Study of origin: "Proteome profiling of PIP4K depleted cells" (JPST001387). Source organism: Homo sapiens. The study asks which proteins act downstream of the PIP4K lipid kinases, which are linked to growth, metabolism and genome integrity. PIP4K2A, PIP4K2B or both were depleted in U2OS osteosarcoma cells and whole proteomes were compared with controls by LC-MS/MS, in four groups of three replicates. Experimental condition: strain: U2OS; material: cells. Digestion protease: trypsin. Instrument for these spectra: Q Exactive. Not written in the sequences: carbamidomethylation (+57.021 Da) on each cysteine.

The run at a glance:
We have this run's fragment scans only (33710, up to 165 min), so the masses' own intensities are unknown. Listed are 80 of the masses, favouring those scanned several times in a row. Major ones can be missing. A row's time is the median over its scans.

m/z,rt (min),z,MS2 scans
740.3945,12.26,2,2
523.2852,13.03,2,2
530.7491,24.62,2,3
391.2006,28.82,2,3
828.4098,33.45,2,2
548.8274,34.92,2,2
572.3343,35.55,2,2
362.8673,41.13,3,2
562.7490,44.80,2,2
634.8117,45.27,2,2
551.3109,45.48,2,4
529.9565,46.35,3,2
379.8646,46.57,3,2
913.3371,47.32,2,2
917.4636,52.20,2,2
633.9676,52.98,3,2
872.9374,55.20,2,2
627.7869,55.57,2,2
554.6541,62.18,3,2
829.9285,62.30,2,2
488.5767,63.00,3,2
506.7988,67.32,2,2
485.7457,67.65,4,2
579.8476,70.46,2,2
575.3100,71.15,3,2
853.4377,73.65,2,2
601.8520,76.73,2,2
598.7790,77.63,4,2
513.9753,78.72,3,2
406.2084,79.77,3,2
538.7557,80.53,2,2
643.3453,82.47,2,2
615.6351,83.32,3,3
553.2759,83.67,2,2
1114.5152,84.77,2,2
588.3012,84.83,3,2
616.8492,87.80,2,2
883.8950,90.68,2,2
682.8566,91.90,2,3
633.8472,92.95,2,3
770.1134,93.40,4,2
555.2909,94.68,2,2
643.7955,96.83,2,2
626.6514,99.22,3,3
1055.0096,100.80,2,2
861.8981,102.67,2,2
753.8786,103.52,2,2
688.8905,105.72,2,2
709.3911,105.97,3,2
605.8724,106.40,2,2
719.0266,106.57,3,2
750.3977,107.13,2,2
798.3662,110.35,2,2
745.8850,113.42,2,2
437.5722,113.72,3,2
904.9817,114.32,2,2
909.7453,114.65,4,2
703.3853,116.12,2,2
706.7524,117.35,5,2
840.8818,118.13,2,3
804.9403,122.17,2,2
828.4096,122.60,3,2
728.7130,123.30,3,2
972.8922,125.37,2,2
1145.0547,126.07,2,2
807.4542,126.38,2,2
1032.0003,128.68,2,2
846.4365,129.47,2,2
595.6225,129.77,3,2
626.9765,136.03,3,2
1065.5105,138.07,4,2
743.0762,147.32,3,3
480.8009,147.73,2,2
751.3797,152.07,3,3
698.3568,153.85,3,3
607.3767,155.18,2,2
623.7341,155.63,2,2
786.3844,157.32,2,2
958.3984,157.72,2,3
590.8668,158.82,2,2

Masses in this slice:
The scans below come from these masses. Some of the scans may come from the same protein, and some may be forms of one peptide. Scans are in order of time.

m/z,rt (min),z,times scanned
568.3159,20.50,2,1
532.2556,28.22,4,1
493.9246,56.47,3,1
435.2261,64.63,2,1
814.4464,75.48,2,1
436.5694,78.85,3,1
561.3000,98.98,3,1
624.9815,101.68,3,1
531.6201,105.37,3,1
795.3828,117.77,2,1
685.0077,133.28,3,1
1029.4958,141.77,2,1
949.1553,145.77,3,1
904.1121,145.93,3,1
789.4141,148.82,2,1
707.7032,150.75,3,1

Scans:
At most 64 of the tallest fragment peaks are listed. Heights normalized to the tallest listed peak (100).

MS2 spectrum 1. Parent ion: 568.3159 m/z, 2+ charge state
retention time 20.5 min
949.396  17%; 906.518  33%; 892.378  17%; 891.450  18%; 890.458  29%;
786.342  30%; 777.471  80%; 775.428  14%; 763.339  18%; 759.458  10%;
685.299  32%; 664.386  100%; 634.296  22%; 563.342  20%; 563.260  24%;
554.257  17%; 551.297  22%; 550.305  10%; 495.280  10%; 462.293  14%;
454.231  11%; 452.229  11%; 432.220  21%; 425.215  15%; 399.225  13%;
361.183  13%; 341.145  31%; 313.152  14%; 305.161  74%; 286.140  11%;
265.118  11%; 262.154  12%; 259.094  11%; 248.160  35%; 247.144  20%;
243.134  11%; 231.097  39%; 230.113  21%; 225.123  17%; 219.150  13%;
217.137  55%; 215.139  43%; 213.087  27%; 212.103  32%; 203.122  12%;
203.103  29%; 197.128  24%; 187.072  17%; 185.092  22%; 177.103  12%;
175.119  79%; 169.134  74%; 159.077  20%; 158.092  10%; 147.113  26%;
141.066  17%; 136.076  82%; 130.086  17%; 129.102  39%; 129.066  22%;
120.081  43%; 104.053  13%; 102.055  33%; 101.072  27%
Fragment matches: a2+ (101.072) | Imm-E (102.055) | b2+ (129.066) | y1-H2O+ (129.102) | y1-NH3+ (130.086) | y1+ (147.113) | b3-H2O+ (212.103) | b3+ (230.113) | y2+ (248.160) | b4-H2O+ (341.145) | b5-H2O+ (454.231) | y4+ (462.293) | y9-H2O++ (495.280) | y5+ (563.342) | y6+ (664.386) | y7-H2O+ (759.458) | y7+ (777.471) | y8+ (906.518)
Proposed peptides:
1. GATEITTTITK, probability 99%
Likely also present: ELEEAMAGER (2+, m/z 567.76): y1+ (175.119) | b2+ (243.134) | y3+ (361.183) | y4+ (432.220) | y5+ (563.260) | y6+ (634.296) | y7+ (763.339) | y8+ (892.378)

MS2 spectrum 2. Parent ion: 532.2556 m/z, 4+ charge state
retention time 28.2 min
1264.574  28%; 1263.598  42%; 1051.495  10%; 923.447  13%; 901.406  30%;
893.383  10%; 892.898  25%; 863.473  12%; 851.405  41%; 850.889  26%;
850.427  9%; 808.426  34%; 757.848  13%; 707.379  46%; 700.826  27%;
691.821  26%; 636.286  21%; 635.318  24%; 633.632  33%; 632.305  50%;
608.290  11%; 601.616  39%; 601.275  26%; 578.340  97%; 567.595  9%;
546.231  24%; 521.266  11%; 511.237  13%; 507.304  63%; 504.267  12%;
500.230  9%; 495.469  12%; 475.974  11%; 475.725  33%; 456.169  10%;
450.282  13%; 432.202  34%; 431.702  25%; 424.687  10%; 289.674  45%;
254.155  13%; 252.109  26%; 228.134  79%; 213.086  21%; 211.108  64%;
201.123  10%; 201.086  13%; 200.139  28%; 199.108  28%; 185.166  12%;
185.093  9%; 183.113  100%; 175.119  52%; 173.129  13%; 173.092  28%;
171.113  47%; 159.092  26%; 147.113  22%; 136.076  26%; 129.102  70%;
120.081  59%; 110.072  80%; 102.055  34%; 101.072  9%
Fragment matches: Imm-Q (101.072) | Imm-E (102.055) | Imm-H (110.072) | Imm-F (120.081) | Imm-W (159.092) | internal-PT-CO (171.113) | internal-EA-CO (173.092) | y1+ (175.119) | internal-PD-CO (185.093) | internal-PT (199.108) | a2+ (200.139) | internal-EA (201.086) | b2-NH3+ (211.108) | internal-PD (213.086) | b2+ (228.134) | internal-NH (252.109) | y4++ (254.155) | y5++ (289.674) | y3+ (450.282) | internal-PDQD (456.169) | y4+ (507.304) | y14+++ (567.595) | y5+ (578.340) | y15+++ (601.275) | y11++ (632.305) | y16+++ (633.632) | internal-PTWNH (636.286) | y12-H2O++ (691.821) | y12++ (700.826) | y6+ (707.379) | y13++ (757.848) | y7+ (808.426) | y14++ (850.889) | y15-NH3++ (892.898) | y15++ (901.406) | y8+ (923.447) | y11+ (1263.598)
Proposed peptides:
1. LNPTWNHPDQDTEAGFKR, probability 99%

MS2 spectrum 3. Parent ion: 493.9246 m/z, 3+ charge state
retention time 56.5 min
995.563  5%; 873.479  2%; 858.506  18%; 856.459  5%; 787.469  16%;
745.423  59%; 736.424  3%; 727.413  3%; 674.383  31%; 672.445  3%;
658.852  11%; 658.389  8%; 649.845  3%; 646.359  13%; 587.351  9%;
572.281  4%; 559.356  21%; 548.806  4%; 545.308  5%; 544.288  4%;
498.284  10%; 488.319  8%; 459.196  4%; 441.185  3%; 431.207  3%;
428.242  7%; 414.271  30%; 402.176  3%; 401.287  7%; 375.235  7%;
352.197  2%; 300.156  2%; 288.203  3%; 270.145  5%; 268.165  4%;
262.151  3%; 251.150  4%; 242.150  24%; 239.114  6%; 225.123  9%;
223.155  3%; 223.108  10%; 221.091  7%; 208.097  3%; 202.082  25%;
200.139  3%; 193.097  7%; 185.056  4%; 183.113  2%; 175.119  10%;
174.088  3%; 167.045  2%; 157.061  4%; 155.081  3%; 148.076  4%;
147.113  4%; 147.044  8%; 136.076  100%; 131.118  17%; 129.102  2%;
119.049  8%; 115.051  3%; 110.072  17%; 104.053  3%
Fragment matches: Imm-H (110.072) | Imm-Y (136.076) | y1+ (175.119) | a2+ (193.097) | b2+ (221.091) | internal-HL-CO (223.155) | internal-TH (239.114) | internal-HL (251.150) | y2+ (288.203) | internal-GEL (300.156) | internal-THL (352.197) | y3+ (401.287) | internal-YTH (402.176) | internal-GYTH (459.196) | y9++ (498.284) | y10++ (548.806) | y5+ (587.351) | y12-H2O++ (649.845) | y6+ (658.389) | y12++ (658.852) | y7-H2O+ (727.413) | y7+ (745.423) | y8+ (858.506) | y9+ (995.563)
Proposed peptides:
1. YGYTHLSAGELLR, probability 99%
Likely also present: SNIDALLSR (2+, m/z 494.78): b2+ (202.082) | y2+ (262.151) | y3+ (375.235) | y4+ (488.319) | y5+ (559.356) | y6+ (674.383) | y7+ (787.469)

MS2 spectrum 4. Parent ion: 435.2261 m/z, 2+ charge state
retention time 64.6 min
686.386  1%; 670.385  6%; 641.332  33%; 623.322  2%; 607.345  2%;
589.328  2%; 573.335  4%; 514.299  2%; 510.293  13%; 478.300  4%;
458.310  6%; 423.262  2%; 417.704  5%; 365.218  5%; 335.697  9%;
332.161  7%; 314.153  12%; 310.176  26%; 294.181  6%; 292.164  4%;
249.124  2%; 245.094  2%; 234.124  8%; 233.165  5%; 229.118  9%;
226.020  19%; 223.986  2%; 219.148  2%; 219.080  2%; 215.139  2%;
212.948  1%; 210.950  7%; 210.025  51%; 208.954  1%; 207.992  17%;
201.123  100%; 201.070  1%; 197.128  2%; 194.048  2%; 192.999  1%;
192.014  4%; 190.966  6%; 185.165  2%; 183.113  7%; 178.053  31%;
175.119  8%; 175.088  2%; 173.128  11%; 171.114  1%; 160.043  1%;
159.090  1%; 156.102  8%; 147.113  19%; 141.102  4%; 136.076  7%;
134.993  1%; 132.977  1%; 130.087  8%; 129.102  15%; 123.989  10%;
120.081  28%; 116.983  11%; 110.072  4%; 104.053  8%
Fragment matches: Imm-M (104.053) | y1-H2O+ (129.102) | y1-NH3+ (130.087) | Imm-Y (136.076) | y1+ (147.113) | a2+ (201.123) | b2+ (229.118) | y2-H2O+ (292.164) | y2+ (310.176) | a3+ (332.161) | y3+ (423.262) | y4+ (510.293) | y5-H2O+ (623.322) | y5+ (641.332)
Proposed peptides:
1. DIMSIYK, probability 99%

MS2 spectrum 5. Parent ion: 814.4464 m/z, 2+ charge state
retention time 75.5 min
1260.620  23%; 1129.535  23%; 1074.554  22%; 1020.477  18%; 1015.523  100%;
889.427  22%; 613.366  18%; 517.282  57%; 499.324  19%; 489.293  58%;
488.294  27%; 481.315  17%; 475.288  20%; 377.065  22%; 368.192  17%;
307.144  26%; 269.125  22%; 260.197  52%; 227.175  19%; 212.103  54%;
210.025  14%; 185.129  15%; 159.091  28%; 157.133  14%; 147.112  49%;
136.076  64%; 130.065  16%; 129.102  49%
Fragment matches: y1-H2O+ (129.102) | y1+ (147.112) | Imm-W (159.091) | y2+ (260.197) | y4+ (475.288) | b5-H2O+ (481.315) | b5+ (499.324) | b6+ (613.366) | y8+ (1015.523)
Proposed peptides:
1. KGISLNPEQWSQLK, probability 90%

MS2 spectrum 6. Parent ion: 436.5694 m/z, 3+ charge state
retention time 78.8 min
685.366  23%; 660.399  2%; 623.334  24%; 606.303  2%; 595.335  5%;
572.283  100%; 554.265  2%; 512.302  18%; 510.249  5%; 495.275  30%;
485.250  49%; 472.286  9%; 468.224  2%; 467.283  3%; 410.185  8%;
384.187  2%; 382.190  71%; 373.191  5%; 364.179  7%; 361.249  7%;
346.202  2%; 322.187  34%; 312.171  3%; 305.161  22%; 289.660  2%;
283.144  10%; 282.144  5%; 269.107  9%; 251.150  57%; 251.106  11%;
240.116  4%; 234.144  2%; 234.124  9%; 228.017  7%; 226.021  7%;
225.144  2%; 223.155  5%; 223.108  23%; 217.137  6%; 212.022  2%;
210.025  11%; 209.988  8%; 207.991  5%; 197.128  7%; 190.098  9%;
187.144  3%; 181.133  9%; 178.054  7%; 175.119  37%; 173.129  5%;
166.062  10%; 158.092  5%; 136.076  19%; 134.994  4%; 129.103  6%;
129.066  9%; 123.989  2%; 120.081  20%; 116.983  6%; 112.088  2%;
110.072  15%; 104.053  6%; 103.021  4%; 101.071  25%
Fragment matches: Imm-Q (101.071) | Imm-M (104.053) | Imm-H (110.072) | Imm-R-NH3 (112.088) | Imm-F (120.081) | Imm-Y (136.076) | y1-NH3+ (158.092) | y1+ (175.119) | a2+ (223.155) | b2+ (251.150) | internal-HM (269.107) | y2-NH3+ (305.161) | b5++ (312.171) | y2+ (322.187) | b3-H2O+ (364.179) | internal-MLQ (373.191) | b3+ (382.190) | a4+ (467.283) | y3-NH3+ (468.224) | y3+ (485.250) | b4+ (495.275) | internal-HMLQ (510.249) | y4+ (572.283) | a5+ (595.335) | b5-NH3+ (606.303) | b5+ (623.334) | y5+ (685.366)
Proposed peptides:
1. LHMLQISYFR, probability 99%

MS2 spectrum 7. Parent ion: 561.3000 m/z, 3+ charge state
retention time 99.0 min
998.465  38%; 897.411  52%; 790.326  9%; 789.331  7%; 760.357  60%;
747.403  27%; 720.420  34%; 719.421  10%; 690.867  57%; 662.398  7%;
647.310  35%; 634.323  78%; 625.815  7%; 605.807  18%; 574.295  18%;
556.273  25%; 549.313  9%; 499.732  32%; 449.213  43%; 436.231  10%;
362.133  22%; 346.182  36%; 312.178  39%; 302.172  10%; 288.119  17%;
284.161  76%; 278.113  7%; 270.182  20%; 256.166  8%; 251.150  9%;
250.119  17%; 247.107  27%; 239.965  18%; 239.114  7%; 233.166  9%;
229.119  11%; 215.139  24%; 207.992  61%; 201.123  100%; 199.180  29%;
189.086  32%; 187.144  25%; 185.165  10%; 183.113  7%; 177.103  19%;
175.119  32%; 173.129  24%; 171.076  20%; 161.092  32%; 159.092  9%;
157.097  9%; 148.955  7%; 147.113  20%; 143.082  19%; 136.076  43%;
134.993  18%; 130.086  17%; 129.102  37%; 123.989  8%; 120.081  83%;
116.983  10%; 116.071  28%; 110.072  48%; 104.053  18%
Fragment matches: Imm-H (110.072) | internal-GV-CO (129.102) | internal-GV (157.097) | a2+ (161.092) | b2-H2O+ (171.076) | y1+ (175.119) | internal-TL-CO (187.144) | b2+ (189.086) | internal-LD-CO (201.123) | internal-TL (215.139) | internal-LD (229.119) | internal-TH (239.114) | internal-LGV (270.182) | b3-H2O+ (284.161) | b3+ (302.172) | y3+ (346.182) | y8++ (449.213) | y9++ (499.732) | y10++ (556.273) | y5+ (574.295) | y11++ (605.807) | y12-NH3++ (625.815) | y12++ (634.323) | y13++ (690.867) | y14++ (747.403) | y7+ (760.357) | y8+ (897.411) | y9+ (998.465)
Proposed peptides:
1. STLLGVLTHGELDNGR, probability 99%

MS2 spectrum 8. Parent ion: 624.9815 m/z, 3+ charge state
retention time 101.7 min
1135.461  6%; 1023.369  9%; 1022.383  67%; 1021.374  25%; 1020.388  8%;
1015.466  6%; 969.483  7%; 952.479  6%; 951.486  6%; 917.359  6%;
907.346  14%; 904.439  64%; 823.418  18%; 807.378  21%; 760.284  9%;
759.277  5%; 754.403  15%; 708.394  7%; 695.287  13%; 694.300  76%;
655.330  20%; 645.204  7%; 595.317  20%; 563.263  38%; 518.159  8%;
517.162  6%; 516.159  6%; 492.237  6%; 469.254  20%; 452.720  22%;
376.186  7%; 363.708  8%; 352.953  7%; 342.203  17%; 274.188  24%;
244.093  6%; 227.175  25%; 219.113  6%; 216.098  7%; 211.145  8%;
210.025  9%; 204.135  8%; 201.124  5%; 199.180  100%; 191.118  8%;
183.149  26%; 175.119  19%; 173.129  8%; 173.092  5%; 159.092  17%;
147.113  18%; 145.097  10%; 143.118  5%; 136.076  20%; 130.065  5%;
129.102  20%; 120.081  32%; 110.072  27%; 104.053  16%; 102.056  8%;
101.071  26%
Fragment matches: Imm-Q (101.071) | Imm-E (102.056) | Imm-M (104.053) | Imm-H (110.072) | Imm-F (120.081) | Imm-W (159.092) | y1+ (175.119) | internal-PL-CO (183.149) | a2+ (191.118) | internal-PL (211.145) | internal-SQ (216.098) | b2+ (219.113) | y2+ (274.188) | y7++ (452.720) | b4+ (469.254) | y4+ (563.263) | b5+ (655.330) | y5+ (694.300) | b6+ (754.403) | y6+ (807.378) | b7-H2O+ (823.418) | y7+ (904.439) | b8-H2O+ (951.486) | b8-NH3+ (952.479) | b8+ (969.483) | y8-NH3+ (1015.466)
Proposed peptides:
1. AFIHWVSQPLMCEVR, probability 99%

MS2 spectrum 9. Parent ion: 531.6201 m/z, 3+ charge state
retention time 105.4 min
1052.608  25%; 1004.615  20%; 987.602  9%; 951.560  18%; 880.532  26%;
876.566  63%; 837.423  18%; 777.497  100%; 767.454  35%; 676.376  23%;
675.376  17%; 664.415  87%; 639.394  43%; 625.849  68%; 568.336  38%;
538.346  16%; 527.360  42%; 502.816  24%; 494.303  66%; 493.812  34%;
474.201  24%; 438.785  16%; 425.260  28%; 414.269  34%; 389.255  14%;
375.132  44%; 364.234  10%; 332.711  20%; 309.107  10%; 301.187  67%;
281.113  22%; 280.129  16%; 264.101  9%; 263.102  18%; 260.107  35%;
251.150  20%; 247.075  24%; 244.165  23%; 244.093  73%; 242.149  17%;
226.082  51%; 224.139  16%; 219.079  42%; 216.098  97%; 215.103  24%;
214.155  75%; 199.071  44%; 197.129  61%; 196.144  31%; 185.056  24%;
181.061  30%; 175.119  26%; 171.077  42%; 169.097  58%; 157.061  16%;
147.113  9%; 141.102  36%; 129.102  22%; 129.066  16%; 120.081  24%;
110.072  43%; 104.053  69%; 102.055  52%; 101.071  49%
Fragment matches: Imm-Q (101.071) | Imm-E (102.055) | Imm-M (104.053) | Imm-H (110.072) | y1-H2O+ (129.102) | y1+ (147.113) | internal-VD (215.103) | a2+ (216.098) | internal-DM-CO (219.079) | b2-H2O+ (226.082) | b2+ (244.093) | y2+ (244.165) | internal-DM (247.075) | internal-LH (251.150) | internal-MQ (260.107) | y3+ (301.187) | y6++ (332.711) | internal-LHL (364.234) | internal-DMQ (375.132) | y7++ (389.255) | y4+ (414.269) | y8++ (438.785) | internal-VDMQ (474.201) | y9-NH3++ (494.303) | y9++ (502.816) | y5+ (527.360) | y10++ (568.336) | y11++ (625.849) | y6+ (664.415) | y7+ (777.497) | y8+ (876.566) | y9-NH3+ (987.602) | y9+ (1004.615)
Proposed peptides:
1. NEVDMQVLHLLGPK, probability 99%

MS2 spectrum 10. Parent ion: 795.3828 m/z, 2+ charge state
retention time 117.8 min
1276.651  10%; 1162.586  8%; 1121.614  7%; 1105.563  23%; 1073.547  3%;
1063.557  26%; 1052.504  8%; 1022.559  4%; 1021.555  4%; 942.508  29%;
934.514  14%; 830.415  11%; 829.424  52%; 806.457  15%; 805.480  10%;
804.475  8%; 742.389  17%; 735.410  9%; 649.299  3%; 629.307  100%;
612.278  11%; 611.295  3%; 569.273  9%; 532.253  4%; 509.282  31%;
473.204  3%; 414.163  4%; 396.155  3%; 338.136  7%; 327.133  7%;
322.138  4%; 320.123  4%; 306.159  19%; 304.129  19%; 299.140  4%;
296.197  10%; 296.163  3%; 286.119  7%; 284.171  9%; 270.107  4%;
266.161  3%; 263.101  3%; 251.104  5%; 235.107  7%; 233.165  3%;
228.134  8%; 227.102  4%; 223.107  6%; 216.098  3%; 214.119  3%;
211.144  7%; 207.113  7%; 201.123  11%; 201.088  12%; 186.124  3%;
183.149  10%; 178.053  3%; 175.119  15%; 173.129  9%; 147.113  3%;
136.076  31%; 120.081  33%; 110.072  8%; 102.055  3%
Fragment matches: Imm-E (102.055) | Imm-F (120.081) | Imm-Y (136.076) | internal-LS-CO (173.129) | y1+ (175.119) | internal-LP-CO (183.149) | internal-LS (201.123) | a2+ (207.113) | internal-LP (211.144) | internal-SY-CO (223.107) | internal-PE (227.102) | b2+ (235.107) | internal-SY (251.104) | internal-YY-CO (299.140) | b3-H2O+ (304.129) | y2+ (306.159) | internal-SSY-H2O (320.123) | b3+ (322.138) | internal-YY (327.133) | internal-SSY (338.136) | internal-SYY-H2O (396.155) | internal-SYY (414.163) | y4+ (532.253) | y5-H2O+ (611.295) | y5-NH3+ (612.278) | y5+ (629.307) | y6+ (742.389) | y7+ (829.424) | y8+ (942.508) | y9+ (1105.563)
Proposed peptides:
1. FSSYYLSLPPEMR, probability 90%

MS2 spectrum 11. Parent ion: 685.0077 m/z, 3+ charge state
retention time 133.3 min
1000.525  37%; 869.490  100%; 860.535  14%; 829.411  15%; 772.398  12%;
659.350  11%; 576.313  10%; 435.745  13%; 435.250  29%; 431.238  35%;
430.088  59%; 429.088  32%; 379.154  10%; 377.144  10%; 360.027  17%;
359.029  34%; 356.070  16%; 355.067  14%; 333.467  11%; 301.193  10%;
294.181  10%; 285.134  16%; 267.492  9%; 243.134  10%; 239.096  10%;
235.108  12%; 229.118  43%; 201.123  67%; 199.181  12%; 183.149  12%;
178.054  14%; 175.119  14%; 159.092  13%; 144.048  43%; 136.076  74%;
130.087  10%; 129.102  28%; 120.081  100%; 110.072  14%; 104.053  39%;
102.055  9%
Fragment matches: Imm-E (102.055) | Imm-M (104.053) | Imm-H (110.072) | Imm-F (120.081) | y1-H2O+ (129.102) | y1-NH3+ (130.087) | Imm-Y (136.076) | a2+ (201.123) | b2+ (229.118) | internal-YA (235.108) | internal-IE (243.134) | internal-HF (285.134) | y2+ (294.181) | y3+ (431.238) | y7++ (435.250) | internal-PIEVH (576.313) | y5+ (659.350) | y7+ (869.490) | y8+ (1000.525)
Proposed peptides:
1. VEESGYAGFIMPIEVHFK, probability 90%

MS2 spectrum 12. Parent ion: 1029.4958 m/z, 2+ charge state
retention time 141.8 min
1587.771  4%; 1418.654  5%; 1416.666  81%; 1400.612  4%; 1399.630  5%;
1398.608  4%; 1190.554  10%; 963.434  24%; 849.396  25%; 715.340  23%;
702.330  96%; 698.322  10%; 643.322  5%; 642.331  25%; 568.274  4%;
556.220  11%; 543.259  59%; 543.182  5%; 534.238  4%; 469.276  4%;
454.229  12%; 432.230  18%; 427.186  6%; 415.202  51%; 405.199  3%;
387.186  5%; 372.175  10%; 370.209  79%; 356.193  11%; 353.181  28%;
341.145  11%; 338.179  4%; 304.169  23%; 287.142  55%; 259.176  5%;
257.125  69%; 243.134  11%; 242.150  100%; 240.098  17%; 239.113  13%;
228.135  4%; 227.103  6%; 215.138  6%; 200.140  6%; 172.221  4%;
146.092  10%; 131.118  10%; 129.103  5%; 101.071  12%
Fragment matches: Imm-Q (101.071) | y1-H2O+ (129.103) | internal-QV-CO (200.140) | internal-PE (227.103) | internal-QV (228.135) | internal-LQ (242.150) | internal-QQ (257.125) | b2+ (287.142) | internal-PEN (341.145) | internal-QQV (356.193) | internal-LQQ (370.209) | y3-H2O+ (387.186) | y3+ (405.199) | b3+ (415.202) | internal-PAEE (427.186) | internal-QVPE (454.229) | internal-LQQV (469.276) | y4+ (534.238) | b4+ (543.259) | internal-PENIN (568.274) | b5+ (642.331) | y6+ (702.330) | internal-PENINF (715.340) | y7+ (849.396) | y8+ (963.434) | y10+ (1190.554) | y12-NH3+ (1399.630) | y12+ (1416.666)
Proposed peptides:
1. (ac)-MLQQVPENINFPAEEEK, probability 99%

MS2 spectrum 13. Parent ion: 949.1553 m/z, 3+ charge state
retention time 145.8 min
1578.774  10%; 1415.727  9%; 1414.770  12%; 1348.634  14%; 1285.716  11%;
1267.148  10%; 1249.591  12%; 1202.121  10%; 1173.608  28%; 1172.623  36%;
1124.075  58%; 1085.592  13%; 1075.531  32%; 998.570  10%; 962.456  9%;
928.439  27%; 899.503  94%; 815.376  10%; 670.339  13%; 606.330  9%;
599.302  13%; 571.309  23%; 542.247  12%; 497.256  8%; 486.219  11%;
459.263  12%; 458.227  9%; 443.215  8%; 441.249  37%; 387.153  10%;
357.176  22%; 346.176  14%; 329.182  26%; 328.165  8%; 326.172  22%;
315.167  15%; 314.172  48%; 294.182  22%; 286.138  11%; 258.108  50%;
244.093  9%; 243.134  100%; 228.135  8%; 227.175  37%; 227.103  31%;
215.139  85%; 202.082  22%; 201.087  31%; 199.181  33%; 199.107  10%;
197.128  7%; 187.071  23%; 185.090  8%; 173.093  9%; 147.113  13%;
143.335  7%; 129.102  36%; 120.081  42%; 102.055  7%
Fragment matches: Imm-E (102.055) | Imm-F (120.081) | y1-H2O+ (129.102) | y1+ (147.113) | internal-EA-CO (173.093) | internal-EG (187.071) | internal-VP (197.128) | internal-PT (199.107) | internal-EA (201.087) | a2+ (215.139) | internal-PE (227.103) | b2+ (243.134) | internal-AEG (258.108) | internal-EGV (286.138) | y2+ (294.182) | b3+ (314.172) | internal-VPE (326.172) | internal-PTF-H2O (328.165) | internal-PTF (346.176) | internal-AEGV (357.176) | internal-EAEG (387.153) | y3+ (441.249) | b4+ (443.215) | internal-PTFL (459.263) | internal-PEVSE (542.247) | a6+ (571.309) | b6+ (599.302) | internal-PTFLF (606.330) | internal-PEVSEK (670.339) | y7+ (899.503) | y8+ (998.570) | y9+ (1085.592) | y19++ (1124.075) | y10+ (1172.623) | y20++ (1173.608) | y21++ (1202.121) | y11+ (1285.716) | y12+ (1414.770)
Proposed peptides:
1. LEAEGVPEVSEKYEISSVPTFLFFK, probability 99%

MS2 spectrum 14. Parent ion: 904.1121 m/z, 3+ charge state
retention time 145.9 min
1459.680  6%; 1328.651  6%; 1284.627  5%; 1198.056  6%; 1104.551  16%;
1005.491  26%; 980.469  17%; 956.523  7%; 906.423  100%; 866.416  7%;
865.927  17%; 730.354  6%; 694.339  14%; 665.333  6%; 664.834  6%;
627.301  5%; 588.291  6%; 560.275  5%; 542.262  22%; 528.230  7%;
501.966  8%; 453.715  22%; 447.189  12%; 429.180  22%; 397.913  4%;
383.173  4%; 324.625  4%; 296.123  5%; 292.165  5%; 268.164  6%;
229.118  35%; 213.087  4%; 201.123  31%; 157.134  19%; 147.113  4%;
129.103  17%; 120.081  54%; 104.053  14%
Fragment matches: Imm-M (104.053) | Imm-F (120.081) | y1-H2O+ (129.103) | y1+ (147.113) | a2+ (201.123) | internal-PD (213.087) | b2+ (229.118) | internal-YK (292.165) | internal-PPGM (383.173) | b4-H2O+ (429.180) | b4+ (447.189) | y8++ (453.715) | internal-PDTVD (528.230) | b5-H2O+ (542.262) | b5+ (560.275) | b12++ (664.834) | b12++ M+1 (665.333) | y6+ (694.339) | b13++ (730.354) | y16++ (865.927) | y8+ (906.423) | b8+ (980.469) | y9+ (1005.491) | y10+ (1104.551) | b12+ (1328.651) | b13+ (1459.680)
Proposed peptides:
1. DIMSIYKEPPPGMFVVPDTVDMTK, probability 90%

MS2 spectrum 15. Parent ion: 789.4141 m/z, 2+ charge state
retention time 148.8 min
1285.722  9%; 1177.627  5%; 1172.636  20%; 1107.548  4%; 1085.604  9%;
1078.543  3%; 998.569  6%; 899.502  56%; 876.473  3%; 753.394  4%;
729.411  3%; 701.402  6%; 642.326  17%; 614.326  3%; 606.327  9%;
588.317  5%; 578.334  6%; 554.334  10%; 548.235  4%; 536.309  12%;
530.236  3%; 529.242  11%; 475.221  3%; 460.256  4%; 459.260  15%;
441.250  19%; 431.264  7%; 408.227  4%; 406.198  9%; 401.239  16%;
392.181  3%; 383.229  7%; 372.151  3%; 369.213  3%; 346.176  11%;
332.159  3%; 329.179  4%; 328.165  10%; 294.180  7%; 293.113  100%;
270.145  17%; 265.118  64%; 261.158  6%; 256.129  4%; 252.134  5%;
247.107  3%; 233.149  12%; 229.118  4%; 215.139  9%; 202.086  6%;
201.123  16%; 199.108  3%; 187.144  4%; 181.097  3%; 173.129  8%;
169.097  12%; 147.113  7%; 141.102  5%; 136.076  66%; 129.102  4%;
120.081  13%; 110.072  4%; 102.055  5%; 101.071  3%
Relative to scan 13, the neutral mass is about 1267.63 Da lighter. Recurring here: scan 13's y1+, y2+, y3+, y7+, y8+, y9+, y10+ and y11+.
Fragment matches: Imm-E (102.055) | Imm-F (120.081) | y1-H2O+ (129.102) | Imm-Y (136.076) | y1+ (147.113) | internal-IS-CO (173.129) | internal-PT-H2O (181.097) | internal-PT (199.108) | internal-IS (201.123) | internal-FL (261.158) | a2+ (265.118) | b2+ (293.113) | y2+ (294.180) | internal-PTF-H2O (328.165) | internal-PTF (346.176) | b3+ (406.198) | internal-FLF (408.227) | y3+ (441.250) | internal-PTFL (459.260) | b4-H2O+ (475.221) | y4+ (554.334) | internal-PTFLF (606.327) | y5+ (701.402) | internal-PTFLFF (753.394) | y7+ (899.502) | y8+ (998.569) | y9+ (1085.604) | y10+ (1172.636) | y11+ (1285.722)
Proposed peptides:
1. YEISSVPTFLFFK, probability 99%

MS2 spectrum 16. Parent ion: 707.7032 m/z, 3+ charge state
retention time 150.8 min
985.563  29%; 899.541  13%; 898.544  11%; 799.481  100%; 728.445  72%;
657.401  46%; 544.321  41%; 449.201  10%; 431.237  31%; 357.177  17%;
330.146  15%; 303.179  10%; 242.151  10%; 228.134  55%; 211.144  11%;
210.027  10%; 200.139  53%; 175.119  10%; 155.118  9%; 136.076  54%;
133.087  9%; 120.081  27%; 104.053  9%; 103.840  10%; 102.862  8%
Fragment matches: Imm-Y (136.076) | y1+ (175.119) | a2+ (200.139) | b2+ (228.134) | internal-LQ (242.151) | y2+ (303.179) | b3+ (357.177) | y3+ (431.237) | internal-YGLD (449.201) | y4+ (544.321) | y5+ (657.401) | y6+ (728.445) | y7+ (799.481) | y8+ (898.544) | y9+ (985.563)
Proposed peptides:
1. NLEAYGLDPYSVAAILQQR, probability 99%

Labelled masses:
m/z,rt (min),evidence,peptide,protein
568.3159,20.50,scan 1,GATEITTTITK,"A2M of Bos taurus, a contaminant"
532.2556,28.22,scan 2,LNPTWNHPDQDTEAGFKR,MYG1
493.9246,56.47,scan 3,YGYTHLSAGELLR,CMPK1
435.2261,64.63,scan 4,DIMSIYK,UBE2Z
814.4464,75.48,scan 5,KGISLNPEQWSQLK,SUB1
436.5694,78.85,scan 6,LHMLQISYFR,PROCR
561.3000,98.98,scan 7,STLLGVLTHGELDNGR,GTPBP1
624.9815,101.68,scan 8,AFIHWVSQPLMCEVR,QARS1
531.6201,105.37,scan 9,NEVDMQVLHLLGPK,QARS1
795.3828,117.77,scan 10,FSSYYLSLPPEMR,ASNS
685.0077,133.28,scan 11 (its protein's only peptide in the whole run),VEESGYAGFIMPIEVHFK,MLLT1 (rests on one peptide)
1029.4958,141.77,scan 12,(ac)-MLQQVPENINFPAEEEK,IARS1
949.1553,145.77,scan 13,LEAEGVPEVSEKYEISSVPTFLFFK,GLRX3
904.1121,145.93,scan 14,DIMSIYKEPPPGMFVVPDTVDMTK,UBE2Z
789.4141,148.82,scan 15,YEISSVPTFLFFK,GLRX3
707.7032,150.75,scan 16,NLEAYGLDPYSVAAILQQR,EIF2D

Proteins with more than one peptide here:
- Scans 4 and 14: 2 peptides of Ubiquitin-conjugating enzyme E2 Z (UBE2Z, Q9H832). These scans cover residues 107-130 of its 354 residues.
- Scans 8 and 9: 2 peptides of Glutamine--tRNA ligase (QARS1, P47897). These scans cover residues 167-180 and 676-690 of its 775 residues.
- Scans 13 and 15: 2 peptides of Glutaredoxin-3 (GLRX3, O76003). These scans cover residues 68-92 of its 335 residues.